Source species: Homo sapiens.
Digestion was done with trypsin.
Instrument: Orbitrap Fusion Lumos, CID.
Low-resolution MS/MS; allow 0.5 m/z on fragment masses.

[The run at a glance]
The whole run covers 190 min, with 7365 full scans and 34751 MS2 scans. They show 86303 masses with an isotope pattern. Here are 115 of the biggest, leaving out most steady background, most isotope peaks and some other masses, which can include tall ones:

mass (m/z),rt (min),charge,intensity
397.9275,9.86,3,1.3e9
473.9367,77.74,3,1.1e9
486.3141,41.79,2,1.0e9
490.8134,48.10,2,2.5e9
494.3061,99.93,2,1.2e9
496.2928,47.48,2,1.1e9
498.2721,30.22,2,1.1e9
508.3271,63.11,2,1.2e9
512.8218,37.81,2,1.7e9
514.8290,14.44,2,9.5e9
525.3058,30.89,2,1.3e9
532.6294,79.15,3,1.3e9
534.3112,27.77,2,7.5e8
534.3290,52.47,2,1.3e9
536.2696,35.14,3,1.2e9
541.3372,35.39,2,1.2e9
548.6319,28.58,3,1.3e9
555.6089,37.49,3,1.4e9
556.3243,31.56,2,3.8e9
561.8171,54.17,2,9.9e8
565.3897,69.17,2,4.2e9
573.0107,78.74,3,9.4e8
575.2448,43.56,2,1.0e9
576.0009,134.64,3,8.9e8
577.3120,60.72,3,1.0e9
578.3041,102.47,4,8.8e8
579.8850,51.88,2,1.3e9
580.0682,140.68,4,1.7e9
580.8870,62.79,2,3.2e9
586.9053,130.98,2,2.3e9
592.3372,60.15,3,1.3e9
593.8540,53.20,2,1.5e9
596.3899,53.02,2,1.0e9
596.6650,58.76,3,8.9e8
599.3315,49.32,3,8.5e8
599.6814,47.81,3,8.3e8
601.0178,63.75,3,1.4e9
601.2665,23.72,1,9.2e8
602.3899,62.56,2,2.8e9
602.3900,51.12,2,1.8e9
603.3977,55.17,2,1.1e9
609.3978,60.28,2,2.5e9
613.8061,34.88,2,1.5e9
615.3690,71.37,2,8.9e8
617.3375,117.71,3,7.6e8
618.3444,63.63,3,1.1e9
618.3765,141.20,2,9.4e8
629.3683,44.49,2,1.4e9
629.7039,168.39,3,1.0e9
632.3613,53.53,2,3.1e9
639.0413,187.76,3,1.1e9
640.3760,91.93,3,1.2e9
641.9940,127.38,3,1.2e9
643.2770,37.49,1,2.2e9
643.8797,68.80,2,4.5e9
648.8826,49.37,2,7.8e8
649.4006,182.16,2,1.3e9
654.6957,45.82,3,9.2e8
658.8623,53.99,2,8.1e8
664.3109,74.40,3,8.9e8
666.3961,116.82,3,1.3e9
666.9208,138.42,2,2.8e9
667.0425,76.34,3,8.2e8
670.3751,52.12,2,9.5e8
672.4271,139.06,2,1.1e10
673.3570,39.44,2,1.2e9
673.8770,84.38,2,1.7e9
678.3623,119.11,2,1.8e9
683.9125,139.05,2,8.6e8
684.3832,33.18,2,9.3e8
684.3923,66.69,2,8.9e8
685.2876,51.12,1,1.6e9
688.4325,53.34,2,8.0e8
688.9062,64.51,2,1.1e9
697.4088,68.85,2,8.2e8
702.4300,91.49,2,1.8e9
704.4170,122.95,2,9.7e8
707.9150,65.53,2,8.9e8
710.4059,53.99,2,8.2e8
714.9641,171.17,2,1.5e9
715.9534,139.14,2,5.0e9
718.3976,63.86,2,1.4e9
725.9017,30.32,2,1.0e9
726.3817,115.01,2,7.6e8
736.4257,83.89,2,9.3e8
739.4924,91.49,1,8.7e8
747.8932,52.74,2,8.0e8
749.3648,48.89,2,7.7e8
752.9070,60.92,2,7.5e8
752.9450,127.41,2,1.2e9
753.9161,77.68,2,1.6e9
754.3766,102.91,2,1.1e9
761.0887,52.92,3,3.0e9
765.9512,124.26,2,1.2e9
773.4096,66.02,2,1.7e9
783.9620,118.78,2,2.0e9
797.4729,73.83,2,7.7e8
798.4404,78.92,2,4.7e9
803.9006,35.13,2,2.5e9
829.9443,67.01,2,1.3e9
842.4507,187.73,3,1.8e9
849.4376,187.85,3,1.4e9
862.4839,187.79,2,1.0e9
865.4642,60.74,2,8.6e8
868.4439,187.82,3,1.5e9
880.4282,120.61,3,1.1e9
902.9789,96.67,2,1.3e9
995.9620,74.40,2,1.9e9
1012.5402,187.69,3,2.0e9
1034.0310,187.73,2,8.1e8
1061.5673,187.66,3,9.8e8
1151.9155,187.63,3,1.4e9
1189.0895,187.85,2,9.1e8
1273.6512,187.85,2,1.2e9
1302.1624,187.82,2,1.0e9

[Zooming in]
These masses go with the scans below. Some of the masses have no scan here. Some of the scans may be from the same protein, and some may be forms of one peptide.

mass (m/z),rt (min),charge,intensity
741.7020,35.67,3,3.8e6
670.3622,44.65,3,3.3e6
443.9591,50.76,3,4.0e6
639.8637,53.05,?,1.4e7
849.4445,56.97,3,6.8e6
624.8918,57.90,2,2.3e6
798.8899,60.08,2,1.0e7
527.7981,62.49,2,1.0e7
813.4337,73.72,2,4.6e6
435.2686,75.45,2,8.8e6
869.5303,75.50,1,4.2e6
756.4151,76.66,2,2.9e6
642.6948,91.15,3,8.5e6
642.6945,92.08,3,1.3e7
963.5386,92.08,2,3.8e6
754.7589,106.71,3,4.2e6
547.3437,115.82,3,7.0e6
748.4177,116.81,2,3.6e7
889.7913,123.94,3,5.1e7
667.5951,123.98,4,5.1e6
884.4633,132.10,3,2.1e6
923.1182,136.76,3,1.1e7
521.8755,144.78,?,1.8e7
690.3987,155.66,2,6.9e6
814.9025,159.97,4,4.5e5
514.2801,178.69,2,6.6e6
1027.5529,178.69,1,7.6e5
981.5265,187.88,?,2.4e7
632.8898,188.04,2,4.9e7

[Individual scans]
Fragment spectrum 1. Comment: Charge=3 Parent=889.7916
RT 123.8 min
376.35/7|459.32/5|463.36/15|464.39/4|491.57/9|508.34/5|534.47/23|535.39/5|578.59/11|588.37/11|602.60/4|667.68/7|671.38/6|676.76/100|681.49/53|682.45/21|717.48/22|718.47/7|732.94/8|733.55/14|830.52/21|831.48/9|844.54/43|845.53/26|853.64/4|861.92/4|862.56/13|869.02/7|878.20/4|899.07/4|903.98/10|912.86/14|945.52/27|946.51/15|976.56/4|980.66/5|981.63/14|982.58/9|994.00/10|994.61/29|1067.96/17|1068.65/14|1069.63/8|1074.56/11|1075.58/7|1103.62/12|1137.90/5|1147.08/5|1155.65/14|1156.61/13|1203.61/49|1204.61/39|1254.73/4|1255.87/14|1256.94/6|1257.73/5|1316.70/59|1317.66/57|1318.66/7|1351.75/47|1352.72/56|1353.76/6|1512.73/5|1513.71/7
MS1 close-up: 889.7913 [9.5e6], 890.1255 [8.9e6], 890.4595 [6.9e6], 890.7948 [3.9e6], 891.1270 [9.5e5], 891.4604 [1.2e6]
Rank 1: [TMT6plex]-SAAEELDEEIPVSSHYFASK[TMT6plex] - 0.99
Labelled peaks: 376.35 y1+, 459.32 b3+, 463.36 y2+, 464.39 y2+ iso1, 491.57 y6++, 534.47 y3+, 535.39 y3+ iso1, 578.59 y8++, 588.37 b4+, 676.76 y10++, 681.49 y4+, 682.45 y4+ iso1, 717.48 b5+, 718.47 b5+ iso1, 732.94 y11++, 830.52 b6+, 831.48 b6+ iso1, 844.54 y5+, 845.53 y5+ iso1, 861.92 y13++, 912.86 b15++, 945.52 b7+, 946.51 b7+ iso1, 981.63 y6+, 982.58 y6+ iso1, 994.00 b16++, 1067.96 b17++, 1068.65 y7+, 1069.63 y7+ iso1, 1074.56 b8+, 1075.58 b8+ iso1, 1155.65 y8+, 1156.61 y8+ iso1, 1203.61 b9+, 1204.61 b9+ iso1, 1254.73 y9+, 1316.70 b10+, 1317.66 b10+ iso1, 1351.75 y10+, 1512.73 b12+

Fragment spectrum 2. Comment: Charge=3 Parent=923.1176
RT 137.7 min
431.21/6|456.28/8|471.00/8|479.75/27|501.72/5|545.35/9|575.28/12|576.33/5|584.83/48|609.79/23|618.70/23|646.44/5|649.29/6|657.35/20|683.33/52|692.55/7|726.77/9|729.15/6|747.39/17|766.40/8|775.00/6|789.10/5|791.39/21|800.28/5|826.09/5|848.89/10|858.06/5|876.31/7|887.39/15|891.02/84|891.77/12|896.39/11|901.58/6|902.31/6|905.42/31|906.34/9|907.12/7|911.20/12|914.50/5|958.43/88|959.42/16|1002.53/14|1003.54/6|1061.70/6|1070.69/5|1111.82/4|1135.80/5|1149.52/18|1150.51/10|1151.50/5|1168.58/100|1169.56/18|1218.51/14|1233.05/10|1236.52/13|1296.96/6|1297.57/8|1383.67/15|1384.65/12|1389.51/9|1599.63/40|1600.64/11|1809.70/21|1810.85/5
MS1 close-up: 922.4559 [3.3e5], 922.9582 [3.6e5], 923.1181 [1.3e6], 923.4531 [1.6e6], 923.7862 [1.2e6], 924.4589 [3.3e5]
Rank 1: [TMT6plex]-DVNVTEDFSFSEPLPNTTNQQR - 0.99
Labelled peaks: 431.21 y3+, 479.75 y8++, 501.72 b7++, 545.35 y4+, 575.28 b8++, 584.83 y10++, 646.44 y5+, 649.29 y11++, 657.35 b4+, 726.77 b11-H2O++, 747.39 y6+, 766.40 y13++, 791.39 b12-H2O++, 800.28 b12++, 848.89 b13++, 887.39 b6+, 896.39 b14-H2O++, 905.42 b14++, 958.43 y8+, 959.42 y8+ iso1, 1002.53 b7+, 1003.54 b7+ iso1, 1061.70 b17++, 1149.52 b8+, 1150.51 b8+ iso1, 1168.58 y10+, 1169.56 y10+ iso1, 1218.51 b9-H2O+, 1233.05 b20++, 1236.52 b9+, 1296.96 b21++, 1297.57 y11+, 1383.67 b10+, 1599.63 b12+, 1600.64 b12+ iso1, 1809.70 b14+, 1810.85 b14+ iso1

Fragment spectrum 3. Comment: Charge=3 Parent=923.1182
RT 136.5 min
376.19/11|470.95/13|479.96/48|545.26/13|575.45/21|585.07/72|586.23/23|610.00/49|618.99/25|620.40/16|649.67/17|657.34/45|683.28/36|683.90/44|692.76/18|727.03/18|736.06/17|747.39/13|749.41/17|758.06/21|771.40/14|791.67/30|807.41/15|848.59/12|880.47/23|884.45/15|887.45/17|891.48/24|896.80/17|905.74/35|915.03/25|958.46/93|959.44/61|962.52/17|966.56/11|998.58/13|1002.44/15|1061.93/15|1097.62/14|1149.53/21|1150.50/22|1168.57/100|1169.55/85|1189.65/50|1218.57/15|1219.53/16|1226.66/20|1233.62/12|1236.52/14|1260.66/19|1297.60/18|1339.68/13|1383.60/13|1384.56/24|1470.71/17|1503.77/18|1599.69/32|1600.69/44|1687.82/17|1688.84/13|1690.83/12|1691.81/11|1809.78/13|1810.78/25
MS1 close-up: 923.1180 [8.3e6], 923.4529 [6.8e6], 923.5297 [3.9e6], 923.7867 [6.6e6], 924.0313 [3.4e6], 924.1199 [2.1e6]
The same precursor as scan 2. Shared peaks include scan 2's y4+, y6+, y8+, y8++, y10+, y10++, y11+ and y11++.
Rank 1: [TMT6plex]-DVNVTEDFSFSEPLPNTTNQQR - 0.99
Labelled peaks: 479.96 y8++, 545.26 y4+, 585.07 y10++, 618.99 b9++, 649.67 y11++, 657.34 b4+, 683.90 y12-H2O++, 692.76 y12++, 727.03 b11-H2O++, 736.06 b11++, 747.39 y6+, 791.67 b12-H2O++, 887.45 b6+, 905.74 b14++, 958.46 y8+, 959.44 y8+ iso1, 1002.44 b7+, 1061.93 b17++, 1149.53 b8+, 1150.50 y10-H2O+, 1168.57 y10+, 1169.55 y10+ iso1, 1218.57 b9-H2O+, 1219.53 b9-NH3+, 1236.52 b9+, 1297.60 y11+, 1383.60 b10+, 1384.56 y12+, 1470.71 b11+, 1599.69 b12+, 1809.78 b14+

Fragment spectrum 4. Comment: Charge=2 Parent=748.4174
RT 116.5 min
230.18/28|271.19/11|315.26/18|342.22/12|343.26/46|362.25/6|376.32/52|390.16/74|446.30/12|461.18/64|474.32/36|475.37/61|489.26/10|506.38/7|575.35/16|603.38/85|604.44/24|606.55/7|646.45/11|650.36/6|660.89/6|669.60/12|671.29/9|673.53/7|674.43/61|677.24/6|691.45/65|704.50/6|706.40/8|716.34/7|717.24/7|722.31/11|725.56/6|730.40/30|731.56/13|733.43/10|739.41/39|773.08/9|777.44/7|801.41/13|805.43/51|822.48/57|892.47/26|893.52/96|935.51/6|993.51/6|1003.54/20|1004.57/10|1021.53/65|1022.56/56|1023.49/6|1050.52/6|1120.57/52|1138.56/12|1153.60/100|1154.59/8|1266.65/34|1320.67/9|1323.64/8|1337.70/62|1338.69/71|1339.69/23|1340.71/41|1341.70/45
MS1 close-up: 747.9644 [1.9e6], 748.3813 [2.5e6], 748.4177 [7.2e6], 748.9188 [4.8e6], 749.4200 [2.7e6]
Rank 1: [TMT6plex]-LMEAMSEVK[TMT6plex] - 0.99
Labelled peaks: 315.26 a1+, 343.26 b1+, 376.32 y1+, 446.30 a2+, 474.32 b2+, 475.37 y2+, 575.35 a3+, 603.38 b3+, 604.44 y3+, 646.45 a4+, 673.53 y4-H2O+, 674.43 b4+, 691.45 y4+, 739.41 p-H2O++, 777.44 a5+, 805.43 b5+, 822.48 y5+, 892.47 b6+, 893.52 y6+, 993.51 a7+, 1003.54 b7-H2O+, 1021.53 b7+, 1022.56 y7+, 1023.49 y7+ iso1, 1120.57 b8+, 1153.60 y8+, 1154.59 y8+ iso1

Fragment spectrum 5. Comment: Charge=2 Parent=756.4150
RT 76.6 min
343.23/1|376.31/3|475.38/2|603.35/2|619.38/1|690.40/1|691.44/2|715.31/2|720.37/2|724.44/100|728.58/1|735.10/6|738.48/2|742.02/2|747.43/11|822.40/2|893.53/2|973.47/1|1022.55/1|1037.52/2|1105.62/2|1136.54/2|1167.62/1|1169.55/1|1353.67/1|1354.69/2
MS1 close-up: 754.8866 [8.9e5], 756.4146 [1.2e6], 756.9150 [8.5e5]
Compared with scan 4, this peptide measures about 16.00 Da heavier. Recurring here: scan 4's y1+, y2+ and y6+. Shifted by that mass: scan 4's b3+ to 619.38, b4+ to 690.40, b7+ to 1037.52, b8+ to 1136.54.
Rank 1: [TMT6plex]-LM[Oxidation]EAMSEVK[TMT6plex] - 0.99
Labelled peaks: 376.31 y1+, 475.38 y2+, 619.38 b3+, 690.40 b4+, 747.43 p-H2O++, 893.53 y6+, 1037.52 b7+, 1136.54 b8+

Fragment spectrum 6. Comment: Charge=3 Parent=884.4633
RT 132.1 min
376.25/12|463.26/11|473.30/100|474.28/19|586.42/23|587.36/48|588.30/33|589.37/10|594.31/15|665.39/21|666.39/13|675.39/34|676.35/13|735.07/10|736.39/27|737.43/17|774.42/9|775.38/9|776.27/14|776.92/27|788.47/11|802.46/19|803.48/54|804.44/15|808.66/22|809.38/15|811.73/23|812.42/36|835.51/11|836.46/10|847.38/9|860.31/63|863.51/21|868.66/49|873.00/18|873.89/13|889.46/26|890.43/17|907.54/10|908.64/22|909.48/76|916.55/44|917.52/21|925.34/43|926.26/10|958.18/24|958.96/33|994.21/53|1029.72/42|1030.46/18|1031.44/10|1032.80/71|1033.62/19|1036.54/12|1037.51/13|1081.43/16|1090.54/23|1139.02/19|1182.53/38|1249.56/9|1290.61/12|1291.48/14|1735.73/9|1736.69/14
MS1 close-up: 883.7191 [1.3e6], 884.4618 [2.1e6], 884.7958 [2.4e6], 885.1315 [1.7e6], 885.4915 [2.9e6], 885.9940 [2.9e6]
Rank 1: [TMT6plex]-AVSVSTDPSGC[Carbamidomethyl]NFAILQSDPK[TMT6plex] - 0.99
Labelled peaks: 376.25 y1+, 473.30 y2+, 474.28 y2+ iso1, 586.42 b4+, 675.39 y4+, 676.35 y4+ iso1, 774.42 b6+, 776.27 b13++, 803.48 y5+, 804.44 y5+ iso1, 868.66 b15++, 873.00 y14-H2O++, 889.46 b7+, 890.43 b7+ iso1, 916.55 y6+, 917.52 y6+ iso1, 925.34 b16++, 1029.72 y7+, 1032.80 b18++, 1139.02 b20++, 1290.61 b11+, 1735.73 b15+

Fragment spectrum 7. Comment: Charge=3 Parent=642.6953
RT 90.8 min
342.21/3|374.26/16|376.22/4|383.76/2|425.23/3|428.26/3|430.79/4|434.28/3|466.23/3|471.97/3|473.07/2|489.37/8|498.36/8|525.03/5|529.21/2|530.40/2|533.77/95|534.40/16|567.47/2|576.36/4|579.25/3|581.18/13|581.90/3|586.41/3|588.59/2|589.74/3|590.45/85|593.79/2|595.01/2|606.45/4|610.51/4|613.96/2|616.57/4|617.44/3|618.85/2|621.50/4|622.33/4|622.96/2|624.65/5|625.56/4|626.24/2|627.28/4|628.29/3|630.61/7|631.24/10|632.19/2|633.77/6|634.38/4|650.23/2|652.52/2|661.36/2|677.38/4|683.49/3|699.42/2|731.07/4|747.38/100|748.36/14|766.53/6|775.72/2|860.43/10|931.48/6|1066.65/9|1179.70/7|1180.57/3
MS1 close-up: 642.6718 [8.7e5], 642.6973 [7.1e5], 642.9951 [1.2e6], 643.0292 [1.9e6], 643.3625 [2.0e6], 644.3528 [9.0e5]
Rank 1: [TMT6plex]-PTPIQTQAIPAIM[Oxidation]SGR - 0.99
Labelled peaks: 374.26 y7++, 428.26 b2+, 430.79 y8++, 533.77 b8++, 579.25 y5+, 581.18 y11++ or b9-H2O++, 590.45 b9++, 731.07 b12++, 747.38 y7+, 748.36 y7+ iso1, 766.53 b5+, 860.43 y8+, 931.48 y9+, 1066.65 b8+, 1179.70 b9+, 1180.57 b9+ iso1

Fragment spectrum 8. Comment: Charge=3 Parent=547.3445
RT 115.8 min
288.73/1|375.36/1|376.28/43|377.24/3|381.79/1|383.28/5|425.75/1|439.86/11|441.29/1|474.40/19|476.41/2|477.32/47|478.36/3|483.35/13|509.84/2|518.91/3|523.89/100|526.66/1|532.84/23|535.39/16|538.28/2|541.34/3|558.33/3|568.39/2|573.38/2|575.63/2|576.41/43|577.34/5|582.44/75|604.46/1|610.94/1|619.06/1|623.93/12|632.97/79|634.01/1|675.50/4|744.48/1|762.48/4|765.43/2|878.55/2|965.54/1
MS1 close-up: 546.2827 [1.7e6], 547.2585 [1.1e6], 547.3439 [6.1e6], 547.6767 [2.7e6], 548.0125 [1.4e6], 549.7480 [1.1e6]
Rank 1: [TMT6plex]-HALDVLSVVTK[TMT6plex] - 0.99
Labelled peaks: 376.28 y1+, 377.24 y1+ iso1, 383.28 b5++, 439.86 b6++, 474.40 b7-H2O++, 477.32 y2+, 478.36 y2+ iso1, 483.35 b7++, 523.89 b8-H2O++, 532.84 b8++, 541.34 p-H2O+++, 558.33 y3-H2O+, 576.41 y3+, 577.34 y3+ iso1, 582.44 b9++, 623.93 b10-H2O++, 632.97 b10++, 675.50 y4+, 762.48 y5+, 765.43 b5+, 878.55 b6+, 965.54 b7+

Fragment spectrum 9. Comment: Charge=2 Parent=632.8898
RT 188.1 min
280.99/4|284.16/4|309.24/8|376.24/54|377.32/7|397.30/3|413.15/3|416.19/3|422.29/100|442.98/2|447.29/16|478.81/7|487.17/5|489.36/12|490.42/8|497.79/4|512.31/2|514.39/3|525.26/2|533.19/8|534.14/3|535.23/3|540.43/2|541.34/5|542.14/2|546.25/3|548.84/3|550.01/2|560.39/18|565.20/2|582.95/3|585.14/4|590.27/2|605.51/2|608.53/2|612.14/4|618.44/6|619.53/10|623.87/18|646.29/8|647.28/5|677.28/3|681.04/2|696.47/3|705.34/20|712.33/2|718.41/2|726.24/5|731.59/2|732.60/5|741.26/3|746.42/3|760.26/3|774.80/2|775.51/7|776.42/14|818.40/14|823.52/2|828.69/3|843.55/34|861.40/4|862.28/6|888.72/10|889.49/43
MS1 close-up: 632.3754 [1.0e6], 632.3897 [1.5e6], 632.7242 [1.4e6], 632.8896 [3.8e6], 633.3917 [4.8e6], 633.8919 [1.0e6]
Rank 1: [TMT6plex]-M[Oxidation]LQTVAK[TMT6plex] - 0.99
Labelled peaks: 376.24 y1+, 447.29 y2+, 618.44 b3+, 623.87 p-H2O++, 775.51 y5+, 818.40 b5+, 888.72 y6+, 889.49 b6+

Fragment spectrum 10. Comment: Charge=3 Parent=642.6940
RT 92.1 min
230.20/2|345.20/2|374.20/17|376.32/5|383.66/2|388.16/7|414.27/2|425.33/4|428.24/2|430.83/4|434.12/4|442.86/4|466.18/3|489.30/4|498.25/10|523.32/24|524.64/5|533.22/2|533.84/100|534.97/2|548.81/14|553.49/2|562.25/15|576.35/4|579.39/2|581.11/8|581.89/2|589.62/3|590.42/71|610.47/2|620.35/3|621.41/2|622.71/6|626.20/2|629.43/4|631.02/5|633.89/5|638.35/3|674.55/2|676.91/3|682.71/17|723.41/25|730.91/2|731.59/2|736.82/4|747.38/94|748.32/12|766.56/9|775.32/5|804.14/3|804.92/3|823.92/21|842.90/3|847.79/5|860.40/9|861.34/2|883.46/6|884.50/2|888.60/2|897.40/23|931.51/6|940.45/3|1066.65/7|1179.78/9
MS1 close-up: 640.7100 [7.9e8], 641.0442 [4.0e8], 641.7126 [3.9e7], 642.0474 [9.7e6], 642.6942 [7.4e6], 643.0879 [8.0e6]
Same precursor as scan 7. Recurring here: scan 7's b9+, b9++, y5+, y7+, y7++, y8+, y8++ and y9+.
Rank 1: [TMT6plex]-PTPIQTQAIPAIM[Oxidation]SGR - 0.99
Labelled peaks: 374.20 y7++, 428.24 b2+, 430.83 y8++, 466.18 y4+, 498.25 b7++, 533.84 b8++, 562.25 y5-NH3+, 579.39 y5+, 581.11 y11++, 590.42 b9++, 610.47 a4+, 620.35 b4-H2O+, 638.35 b4+, 674.55 b11++, 747.38 y7+, 748.32 y7+ iso1, 766.56 b5+, 860.40 y8+, 861.34 y8+ iso1, 931.51 y9+, 1066.65 b8+, 1179.78 b9+

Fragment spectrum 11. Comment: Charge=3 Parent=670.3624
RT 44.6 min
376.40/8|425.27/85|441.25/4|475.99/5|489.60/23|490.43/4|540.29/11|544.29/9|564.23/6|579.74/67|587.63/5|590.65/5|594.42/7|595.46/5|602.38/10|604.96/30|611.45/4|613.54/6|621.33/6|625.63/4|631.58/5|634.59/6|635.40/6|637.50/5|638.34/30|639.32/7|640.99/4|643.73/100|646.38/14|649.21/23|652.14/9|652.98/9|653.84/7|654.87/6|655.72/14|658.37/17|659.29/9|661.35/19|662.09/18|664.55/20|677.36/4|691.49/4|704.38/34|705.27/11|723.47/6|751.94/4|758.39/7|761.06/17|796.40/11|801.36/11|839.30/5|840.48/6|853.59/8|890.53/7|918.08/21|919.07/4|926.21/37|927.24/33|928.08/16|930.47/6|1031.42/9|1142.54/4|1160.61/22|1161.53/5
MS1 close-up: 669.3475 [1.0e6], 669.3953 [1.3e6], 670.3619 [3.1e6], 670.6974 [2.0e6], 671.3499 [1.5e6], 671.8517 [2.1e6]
Rank 1: [TMT6plex]-K[TMT6plex]FDETEQALANER - 0.99
Labelled peaks: 425.27 b3++, 540.29 b5++, 587.63 b1+, 602.38 y5+, 604.96 b6++, 638.34 y11++, 664.55 p-H2O+++, 704.38 b8++, 761.06 b9++, 796.40 b10++, 801.36 y7+, 853.59 b11++, 918.08 b12++, 930.47 y8+, 1031.42 y9+, 1160.61 y10+, 1161.53 y10+ iso1

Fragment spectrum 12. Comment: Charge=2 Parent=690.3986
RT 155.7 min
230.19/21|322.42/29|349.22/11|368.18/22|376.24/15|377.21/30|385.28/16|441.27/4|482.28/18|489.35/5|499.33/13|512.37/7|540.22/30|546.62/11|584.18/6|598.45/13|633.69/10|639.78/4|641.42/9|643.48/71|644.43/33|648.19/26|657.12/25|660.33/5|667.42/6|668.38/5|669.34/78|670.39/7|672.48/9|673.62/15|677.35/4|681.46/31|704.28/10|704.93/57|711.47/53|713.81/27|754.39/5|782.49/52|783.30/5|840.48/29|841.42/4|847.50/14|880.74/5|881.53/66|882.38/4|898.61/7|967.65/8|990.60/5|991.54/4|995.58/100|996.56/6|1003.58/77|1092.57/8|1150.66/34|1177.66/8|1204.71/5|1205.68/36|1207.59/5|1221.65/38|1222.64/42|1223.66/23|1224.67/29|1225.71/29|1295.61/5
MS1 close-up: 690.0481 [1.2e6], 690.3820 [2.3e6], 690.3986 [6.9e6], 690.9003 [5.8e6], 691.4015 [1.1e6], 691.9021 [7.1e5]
Rank 1: [TMT6plex]-FYELVNPLR - 0.99
Labelled peaks: 349.22 a1+, 368.18 y3-NH3+, 377.21 b1+, 385.28 y3+, 482.28 y4-NH3+, 499.33 y4+, 512.37 a2+, 540.22 b2+, 598.45 y5+, 641.42 a3+, 669.34 b3+, 670.39 b3+ iso1, 681.46 p-H2O++, 711.47 y6+, 754.39 a4+, 782.49 b4+, 783.30 b4+ iso1, 840.48 y7+, 841.42 y7+ iso1, 881.53 b5+, 882.38 b5+ iso1, 967.65 a6+, 995.58 b6+, 996.56 b6+ iso1, 1003.58 y8+, 1092.57 b7+, 1177.66 a8+, 1205.68 b8+

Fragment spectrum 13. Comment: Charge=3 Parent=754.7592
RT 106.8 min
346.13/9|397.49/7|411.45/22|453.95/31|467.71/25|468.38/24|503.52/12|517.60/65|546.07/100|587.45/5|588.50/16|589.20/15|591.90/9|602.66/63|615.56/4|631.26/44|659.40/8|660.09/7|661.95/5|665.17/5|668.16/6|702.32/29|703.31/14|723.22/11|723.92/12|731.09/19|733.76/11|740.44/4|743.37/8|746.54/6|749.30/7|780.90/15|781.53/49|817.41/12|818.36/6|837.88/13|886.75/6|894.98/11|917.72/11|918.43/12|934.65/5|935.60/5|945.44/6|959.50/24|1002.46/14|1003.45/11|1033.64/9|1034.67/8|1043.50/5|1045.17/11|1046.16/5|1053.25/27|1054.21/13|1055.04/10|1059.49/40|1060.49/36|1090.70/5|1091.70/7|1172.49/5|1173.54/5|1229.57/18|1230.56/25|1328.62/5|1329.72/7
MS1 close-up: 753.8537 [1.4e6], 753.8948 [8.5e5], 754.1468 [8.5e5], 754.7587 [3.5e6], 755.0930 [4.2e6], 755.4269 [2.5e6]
Rank 1: [TMT6plex]-K[TMT6plex]FSLVGIGGQDLNEGNR - 0.99
Labelled peaks: 346.13 y3+, 411.45 b3++, 467.71 b4++, 517.60 b5++, 546.07 b6++, 587.45 b1+, 589.20 y5+, 602.66 b7++, 615.56 y12++, 631.26 b8++, 659.40 b9++, 702.32 y6+, 703.31 y6+ iso1, 723.92 b10++, 780.90 b11++, 817.41 y7+, 818.36 y7+ iso1, 894.98 b13++, 934.65 b4+, 945.44 y8+, 959.50 b14++, 1002.46 y9+, 1003.45 y9+ iso1, 1033.64 b5+, 1059.49 y10+, 1090.70 b6+, 1172.49 y11+, 1229.57 y12+, 1328.62 y13+

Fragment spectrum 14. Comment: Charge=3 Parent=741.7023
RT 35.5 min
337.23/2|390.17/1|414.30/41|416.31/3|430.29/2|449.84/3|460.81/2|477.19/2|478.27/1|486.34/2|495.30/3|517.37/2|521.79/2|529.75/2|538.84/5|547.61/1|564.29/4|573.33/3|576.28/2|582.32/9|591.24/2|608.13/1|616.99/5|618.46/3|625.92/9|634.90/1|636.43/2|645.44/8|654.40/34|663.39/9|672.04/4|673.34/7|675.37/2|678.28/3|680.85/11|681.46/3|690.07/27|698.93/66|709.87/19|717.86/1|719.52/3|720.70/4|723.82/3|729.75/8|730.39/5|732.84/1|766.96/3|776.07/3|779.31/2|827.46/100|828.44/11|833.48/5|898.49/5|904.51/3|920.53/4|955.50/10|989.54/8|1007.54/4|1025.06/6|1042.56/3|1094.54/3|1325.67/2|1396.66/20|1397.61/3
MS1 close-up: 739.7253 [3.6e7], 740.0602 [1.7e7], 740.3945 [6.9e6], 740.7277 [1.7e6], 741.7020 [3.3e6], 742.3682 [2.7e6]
Rank 1: [TMT6plex]-SLSTTNSSSSSGAPGPC[Carbamidomethyl]GLAR - 0.99
Labelled peaks: 337.23 y6++, 414.30 y8++, 416.31 y4+, 430.29 b2+, 449.84 y9++, 517.37 b3+, 576.28 y5+, 582.32 b10-H2O++, 591.24 b10++, 618.46 b4+, 625.92 b11-H2O++, 654.40 b12-H2O++, 663.39 b12++, 673.34 y6+, 690.07 b13-H2O++, 698.93 b13++, 719.52 b5+, 730.39 y7+, 766.96 b15-H2O++, 776.07 b15++, 827.46 y8+, 828.44 y8+ iso1, 833.48 b6+, 898.49 y9+, 904.51 b17++, 920.53 b7+, 955.50 y10+, 1007.54 b8+, 1025.06 b20++, 1042.56 y11+, 1094.54 b9+, 1325.67 b12+, 1396.66 b13+, 1397.61 b13+ iso1

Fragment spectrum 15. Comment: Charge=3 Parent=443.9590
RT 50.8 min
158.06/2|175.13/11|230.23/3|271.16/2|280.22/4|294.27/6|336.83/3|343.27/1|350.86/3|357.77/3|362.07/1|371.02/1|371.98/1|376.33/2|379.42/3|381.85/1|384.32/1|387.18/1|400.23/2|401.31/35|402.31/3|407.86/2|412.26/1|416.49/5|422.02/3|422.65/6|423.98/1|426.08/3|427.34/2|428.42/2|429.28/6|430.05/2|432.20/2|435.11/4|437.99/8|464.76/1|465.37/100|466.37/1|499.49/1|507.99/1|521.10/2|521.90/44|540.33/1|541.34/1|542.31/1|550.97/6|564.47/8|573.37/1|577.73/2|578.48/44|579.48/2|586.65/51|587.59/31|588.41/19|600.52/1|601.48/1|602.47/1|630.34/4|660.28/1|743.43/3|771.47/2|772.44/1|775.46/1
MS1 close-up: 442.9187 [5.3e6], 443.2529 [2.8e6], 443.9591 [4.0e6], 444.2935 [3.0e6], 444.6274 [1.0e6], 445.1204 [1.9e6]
Rank 1: [TMT6plex]-K[TMT6plex]LGGDLLR - 0.99
Labelled peaks: 158.06 y1-NH3+, 175.13 y1+, 294.27 b1++, 350.86 b2++, 379.42 b3++, 401.31 y3+, 402.31 y3+ iso1, 407.86 b4++, 465.37 b5++, 521.90 b6++, 578.48 b7++, 630.34 y6+, 743.43 y7+

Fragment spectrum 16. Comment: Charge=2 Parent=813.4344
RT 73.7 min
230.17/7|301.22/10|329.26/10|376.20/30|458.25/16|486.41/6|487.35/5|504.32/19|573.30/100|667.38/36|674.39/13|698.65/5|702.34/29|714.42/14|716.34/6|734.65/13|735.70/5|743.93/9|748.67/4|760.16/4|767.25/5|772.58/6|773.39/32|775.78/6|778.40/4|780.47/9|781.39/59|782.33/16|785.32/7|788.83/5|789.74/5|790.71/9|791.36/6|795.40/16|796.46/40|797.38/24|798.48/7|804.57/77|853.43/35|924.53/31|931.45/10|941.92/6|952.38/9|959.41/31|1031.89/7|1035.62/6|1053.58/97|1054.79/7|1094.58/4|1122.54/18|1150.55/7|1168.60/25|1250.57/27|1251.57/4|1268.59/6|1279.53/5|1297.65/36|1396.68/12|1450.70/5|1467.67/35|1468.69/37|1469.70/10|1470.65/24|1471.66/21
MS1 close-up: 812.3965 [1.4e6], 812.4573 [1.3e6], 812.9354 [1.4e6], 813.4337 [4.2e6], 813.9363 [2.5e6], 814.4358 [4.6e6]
Rank 1: [TMT6plex]-VEDEAWYQK[TMT6plex] - 0.99
Labelled peaks: 301.22 a1+, 329.26 b1+, 376.20 y1+, 458.25 b2+, 486.41 y2-H2O+, 504.32 y2+, 573.30 b3+, 667.38 y3+, 674.39 a4+, 702.34 b4+, 773.39 b5+, 804.57 p-H2O++, 853.43 y4+, 924.53 y5+, 931.45 a6+, 959.41 b6+, 1035.62 y6-H2O+, 1053.58 y6+, 1094.58 a7+, 1122.54 b7+, 1150.55 y7-H2O+, 1168.60 y7+, 1250.57 b8+, 1251.57 b8+ iso1, 1279.53 y8-H2O+, 1297.65 y8+

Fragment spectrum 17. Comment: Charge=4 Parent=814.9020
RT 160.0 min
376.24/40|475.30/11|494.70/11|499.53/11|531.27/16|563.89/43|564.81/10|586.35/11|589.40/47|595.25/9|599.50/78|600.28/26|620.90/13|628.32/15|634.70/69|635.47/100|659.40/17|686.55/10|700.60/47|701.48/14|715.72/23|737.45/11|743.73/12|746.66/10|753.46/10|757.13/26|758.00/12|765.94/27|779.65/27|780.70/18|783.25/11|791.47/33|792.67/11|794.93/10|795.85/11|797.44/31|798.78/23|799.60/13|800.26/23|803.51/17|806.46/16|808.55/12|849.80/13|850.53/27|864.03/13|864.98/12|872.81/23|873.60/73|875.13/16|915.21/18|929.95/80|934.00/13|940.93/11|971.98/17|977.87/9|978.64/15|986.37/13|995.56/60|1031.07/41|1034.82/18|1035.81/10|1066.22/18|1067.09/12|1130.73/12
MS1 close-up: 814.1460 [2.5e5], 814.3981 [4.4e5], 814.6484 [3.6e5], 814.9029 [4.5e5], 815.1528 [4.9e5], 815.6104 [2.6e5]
Rank 1: [TMT6plex]-DLHEC[Carbamidomethyl]LEAAMIEGEIESLHSENSGK[TMT6plex] - 0.99
Labelled peaks: 376.24 y1+, 499.53 b6++, 563.89 b7++, 599.50 b8++, 634.70 y4+ or b9++, 700.60 b10++, 757.13 b11++, 808.55 y13++, 850.53 y6+, 929.95 y15++, 1066.22 y18++, 1130.73 y19++

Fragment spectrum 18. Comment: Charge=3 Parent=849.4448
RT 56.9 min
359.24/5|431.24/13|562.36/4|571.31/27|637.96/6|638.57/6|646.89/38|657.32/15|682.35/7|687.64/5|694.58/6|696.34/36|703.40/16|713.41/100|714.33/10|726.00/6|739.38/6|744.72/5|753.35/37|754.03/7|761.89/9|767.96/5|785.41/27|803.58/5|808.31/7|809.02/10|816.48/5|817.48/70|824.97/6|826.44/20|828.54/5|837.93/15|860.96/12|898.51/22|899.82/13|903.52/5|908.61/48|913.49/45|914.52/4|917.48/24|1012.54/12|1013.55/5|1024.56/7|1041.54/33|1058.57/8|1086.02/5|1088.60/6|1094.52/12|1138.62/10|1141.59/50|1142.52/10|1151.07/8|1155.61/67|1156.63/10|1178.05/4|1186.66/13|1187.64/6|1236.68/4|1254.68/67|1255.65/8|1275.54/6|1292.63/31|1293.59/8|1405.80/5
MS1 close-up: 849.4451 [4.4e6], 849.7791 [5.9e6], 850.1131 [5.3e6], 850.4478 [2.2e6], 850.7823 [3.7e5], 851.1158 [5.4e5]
Rank 1: [TMT6plex]-SNPEQINEIHNQSLPQEIAR - 0.99
Labelled peaks: 359.24 y3+, 431.24 b2+, 571.31 b8++, 637.96 y11-H2O++, 646.89 y11++, 657.32 b4+, 696.34 b10++, 703.40 y12++, 713.41 y6+, 714.33 y6+ iso1, 753.35 b11++, 767.96 y13++, 785.41 b5+, 817.48 b12++, 824.97 y14++, 826.44 y7+, 860.96 b13++, 898.51 b6+, 908.61 b14-H2O++, 913.49 y8+, 914.52 y8+ iso1, 917.48 b14++, 1012.54 b7+, 1013.55 b7+ iso1, 1024.56 y9-NH3+, 1041.54 y9+, 1058.57 y18++, 1094.52 b17++, 1138.62 y10-NH3+, 1141.59 b8+, 1142.52 b8+ iso1, 1151.07 b18++, 1155.61 y10+, 1156.63 y10+ iso1, 1186.66 b19++, 1236.68 b9-H2O+, 1254.68 b9+, 1255.65 b9+ iso1, 1292.63 y11+, 1293.59 y11+ iso1, 1405.80 y12+

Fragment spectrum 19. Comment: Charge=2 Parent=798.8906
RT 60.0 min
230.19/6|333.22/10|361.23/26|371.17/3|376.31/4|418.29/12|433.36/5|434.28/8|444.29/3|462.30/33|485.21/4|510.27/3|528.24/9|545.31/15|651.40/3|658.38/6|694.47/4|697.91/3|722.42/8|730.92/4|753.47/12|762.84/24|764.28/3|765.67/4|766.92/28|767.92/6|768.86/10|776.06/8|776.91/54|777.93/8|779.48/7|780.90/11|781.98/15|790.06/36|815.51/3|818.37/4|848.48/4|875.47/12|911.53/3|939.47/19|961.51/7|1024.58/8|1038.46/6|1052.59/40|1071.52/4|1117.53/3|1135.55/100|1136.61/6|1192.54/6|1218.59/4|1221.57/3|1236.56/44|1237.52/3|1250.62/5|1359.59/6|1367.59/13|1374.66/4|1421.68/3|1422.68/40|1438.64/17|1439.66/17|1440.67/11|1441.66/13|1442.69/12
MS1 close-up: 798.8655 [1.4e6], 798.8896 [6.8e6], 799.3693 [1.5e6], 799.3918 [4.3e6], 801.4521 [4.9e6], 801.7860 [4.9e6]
Rank 1: [TMT6plex]-MTPYGC[Carbamidomethyl]LPTGDR - 0.99
Labelled peaks: 333.22 a1+, 361.23 b1+, 434.28 a2+, 444.29 b2-H2O+, 462.30 b2+, 528.24 y5-NH3+, 545.31 y5+, 658.38 y6+, 694.47 a4+, 722.42 b4+, 779.48 b5+, 790.06 p-H2O++, 818.37 y7+, 875.47 y8+, 911.53 a6+, 939.47 b6+, 1024.58 a7+, 1038.46 y9+, 1052.59 b7+, 1117.53 y10-H2O+, 1135.55 y10+, 1136.61 y10+ iso1, 1218.59 y11-H2O+, 1236.56 y11+, 1237.52 y11+ iso1, 1250.62 b9+, 1422.68 b11+

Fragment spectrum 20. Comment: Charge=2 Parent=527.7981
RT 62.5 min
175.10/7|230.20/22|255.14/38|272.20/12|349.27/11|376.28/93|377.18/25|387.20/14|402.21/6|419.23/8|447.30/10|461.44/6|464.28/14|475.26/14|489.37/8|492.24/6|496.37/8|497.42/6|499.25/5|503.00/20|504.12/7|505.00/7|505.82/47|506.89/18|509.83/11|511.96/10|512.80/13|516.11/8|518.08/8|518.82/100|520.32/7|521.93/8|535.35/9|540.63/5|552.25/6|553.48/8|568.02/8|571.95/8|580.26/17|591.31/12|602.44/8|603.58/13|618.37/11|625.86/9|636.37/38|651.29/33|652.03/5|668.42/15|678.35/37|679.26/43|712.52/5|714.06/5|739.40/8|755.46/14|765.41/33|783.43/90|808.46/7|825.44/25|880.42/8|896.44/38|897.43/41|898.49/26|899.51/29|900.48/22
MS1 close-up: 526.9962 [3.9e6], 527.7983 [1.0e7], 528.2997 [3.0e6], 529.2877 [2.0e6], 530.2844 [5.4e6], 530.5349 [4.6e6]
Rank 1: [TMT6plex]-FSATFPR - 0.99
Labelled peaks: 175.10 y1+, 272.20 y2+, 349.27 a1+, 402.21 y3-NH3+, 419.23 y3+, 464.28 b2+, 518.82 p-H2O++, 520.32 y4+, 535.35 b3+, 591.31 y5+, 618.37 b4-H2O+, 636.37 b4+, 678.35 y6+, 765.41 b5-H2O+, 783.43 b5+, 880.42 b6+

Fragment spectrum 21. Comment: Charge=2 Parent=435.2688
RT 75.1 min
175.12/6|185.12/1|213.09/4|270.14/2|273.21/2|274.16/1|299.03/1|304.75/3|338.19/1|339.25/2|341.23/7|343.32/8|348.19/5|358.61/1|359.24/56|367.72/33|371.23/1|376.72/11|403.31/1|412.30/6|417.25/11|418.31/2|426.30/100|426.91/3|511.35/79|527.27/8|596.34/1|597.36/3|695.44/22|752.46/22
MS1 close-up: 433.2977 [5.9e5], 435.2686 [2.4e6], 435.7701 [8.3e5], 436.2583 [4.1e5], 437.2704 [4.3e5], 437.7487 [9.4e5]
Rank 1: [TMT6plex]-IPAPSGV - 0.95
Labelled peaks: 175.12 y2+, 341.23 y4-H2O+, 343.32 b1+, 359.24 y4+, 426.30 p-H2O++, 511.35 b3+, 527.27 y6+, 695.44 b5+, 752.46 b6+

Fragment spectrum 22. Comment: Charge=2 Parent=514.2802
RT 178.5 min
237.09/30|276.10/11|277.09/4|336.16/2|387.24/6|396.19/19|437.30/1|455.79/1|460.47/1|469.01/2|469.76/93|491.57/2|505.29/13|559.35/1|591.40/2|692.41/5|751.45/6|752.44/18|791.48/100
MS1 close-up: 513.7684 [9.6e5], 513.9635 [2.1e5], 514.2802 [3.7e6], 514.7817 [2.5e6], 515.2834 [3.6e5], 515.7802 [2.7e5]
Rank 1: [TMT6plex]-MVMTVFA - 0.98
Labelled peaks: 237.09 y2+, 505.29 p-H2O++, 591.40 b3+, 692.41 b4+, 791.48 b5+

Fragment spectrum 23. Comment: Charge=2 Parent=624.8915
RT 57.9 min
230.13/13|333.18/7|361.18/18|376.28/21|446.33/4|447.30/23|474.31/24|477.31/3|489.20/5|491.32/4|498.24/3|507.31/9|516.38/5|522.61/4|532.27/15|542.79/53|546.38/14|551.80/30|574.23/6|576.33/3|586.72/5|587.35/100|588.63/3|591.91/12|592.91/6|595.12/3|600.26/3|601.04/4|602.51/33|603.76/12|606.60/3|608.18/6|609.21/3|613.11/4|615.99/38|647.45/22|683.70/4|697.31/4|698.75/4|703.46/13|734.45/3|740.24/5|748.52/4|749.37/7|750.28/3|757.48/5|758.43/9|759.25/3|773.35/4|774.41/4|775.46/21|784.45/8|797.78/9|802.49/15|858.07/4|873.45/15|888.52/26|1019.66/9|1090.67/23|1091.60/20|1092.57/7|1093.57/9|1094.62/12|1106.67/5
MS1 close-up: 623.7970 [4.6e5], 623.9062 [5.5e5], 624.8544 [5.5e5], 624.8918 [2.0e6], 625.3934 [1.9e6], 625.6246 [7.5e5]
Against scan 9, this peptide measures about 16.00 Da lighter. The peaks in common include scan 9's y1+, y2+, y5+ and y6+. Moved by the same mass: that scan's b3+ to 602.51, b5+ to 802.49, b6+ to 873.45.
Rank 1: [TMT6plex]-MLQTVAK[TMT6plex] - 0.99
Labelled peaks: 333.18 a1+, 361.18 b1+, 376.28 y1+, 446.33 a2+, 447.30 y2+, 474.31 b2+, 546.38 y3+, 602.51 b3+, 615.99 p-H2O++, 647.45 y4+, 703.46 b4+, 757.48 y5-H2O+, 758.43 y5-NH3+, 759.25 y5-NH3+ iso1, 775.46 y5+, 784.45 b5-H2O+, 802.49 b5+, 873.45 b6+, 888.52 y6+

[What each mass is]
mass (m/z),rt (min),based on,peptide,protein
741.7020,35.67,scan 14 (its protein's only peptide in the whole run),[TMT6plex]-SLSTTNSSSSSGAPGPC[Carbamidomethyl]GLAR,MRTFA (rests on one peptide)
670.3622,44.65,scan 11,[TMT6plex]-K[TMT6plex]FDETEQALANER,DDX46
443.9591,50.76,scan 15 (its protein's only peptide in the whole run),[TMT6plex]-K[TMT6plex]LGGDLLR,ITGB2 (rests on one peptide)
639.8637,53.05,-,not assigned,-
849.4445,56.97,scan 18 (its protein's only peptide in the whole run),[TMT6plex]-SNPEQINEIHNQSLPQEIAR,CDADC1 (rests on one peptide)
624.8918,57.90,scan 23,[TMT6plex]-MLQTVAK[TMT6plex],IBTK (or a close relative)
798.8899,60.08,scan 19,[TMT6plex]-MTPYGC[Carbamidomethyl]LPTGDR,PIK3CD
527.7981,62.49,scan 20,[TMT6plex]-FSATFPR,DDX46
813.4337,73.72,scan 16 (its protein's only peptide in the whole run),[TMT6plex]-VEDEAWYQK[TMT6plex],TBC1D31 (rests on one peptide)
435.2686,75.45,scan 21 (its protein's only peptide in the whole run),[TMT6plex]-IPAPSGV,GTF2H2C (or a close relative) (rests on one peptide)
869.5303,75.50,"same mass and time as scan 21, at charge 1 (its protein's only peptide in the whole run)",[TMT6plex]-IPAPSGV,GTF2H2C (or a close relative) (rests on one peptide)
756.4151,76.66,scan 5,[TMT6plex]-LM[Oxidation]EAMSEVK[TMT6plex],VPS33B
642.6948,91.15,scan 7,[TMT6plex]-PTPIQTQAIPAIM[Oxidation]SGR,DDX46
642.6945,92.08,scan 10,[TMT6plex]-PTPIQTQAIPAIM[Oxidation]SGR,DDX46
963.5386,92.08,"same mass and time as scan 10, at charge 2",[TMT6plex]-PTPIQTQAIPAIM[Oxidation]SGR,DDX46
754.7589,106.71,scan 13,[TMT6plex]-K[TMT6plex]FSLVGIGGQDLNEGNR,LCP1
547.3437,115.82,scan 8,[TMT6plex]-HALDVLSVVTK[TMT6plex],IBTK
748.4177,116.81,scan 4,[TMT6plex]-LMEAMSEVK[TMT6plex],VPS33B
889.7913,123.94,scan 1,[TMT6plex]-SAAEELDEEIPVSSHYFASK[TMT6plex],BLM
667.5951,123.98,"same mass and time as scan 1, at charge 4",[TMT6plex]-SAAEELDEEIPVSSHYFASK[TMT6plex],BLM
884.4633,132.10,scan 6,[TMT6plex]-AVSVSTDPSGC[Carbamidomethyl]NFAILQSDPK[TMT6plex],IBTK
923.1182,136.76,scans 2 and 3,[TMT6plex]-DVNVTEDFSFSEPLPNTTNQQR,BLM
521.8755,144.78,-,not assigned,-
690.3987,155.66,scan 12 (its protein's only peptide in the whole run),[TMT6plex]-FYELVNPLR,PIBF1 (rests on one peptide)
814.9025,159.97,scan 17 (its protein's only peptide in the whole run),[TMT6plex]-DLHEC[Carbamidomethyl]LEAAMIEGEIESLHSENSGK[TMT6plex],USP25 (rests on one peptide)
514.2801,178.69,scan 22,[TMT6plex]-MVMTVFA,LCP1 (or a close relative)
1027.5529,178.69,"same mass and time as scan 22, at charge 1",[TMT6plex]-MVMTVFA,LCP1 (or a close relative)
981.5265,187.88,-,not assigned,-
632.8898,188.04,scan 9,[TMT6plex]-M[Oxidation]LQTVAK[TMT6plex],IBTK (or a close relative)

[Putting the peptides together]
- Scans 1, 2 and 3: 2 peptides of RecQ-like DNA helicase BLM (BLM, P54132). These scans cover residues 64-85 and 1310-1329 of its 1417 residues.
- Scans 6, 8, 9 and 23: 3 peptides of Inhibitor of Bruton tyrosine kinase (IBTK, Q9P2D0). These scans cover residues 17-27, 512-532 and 719-725 of its 1353 residues. 1 of the peptides could also come from a close relative.
- Scans 7, 10, 11 and 20: 3 peptides of Probable ATP-dependent RNA helicase DDX46 (DDX46, Q7L014). These scans cover residues 395-410, 559-565 and 779-791 of its 1031 residues.
- Scans 13 and 22: 2 peptides of Plastin-2 (LCP1, P13796). These scans cover residues 472-488 and 611-617 of its 627 residues. 1 of the peptides could also come from a close relative.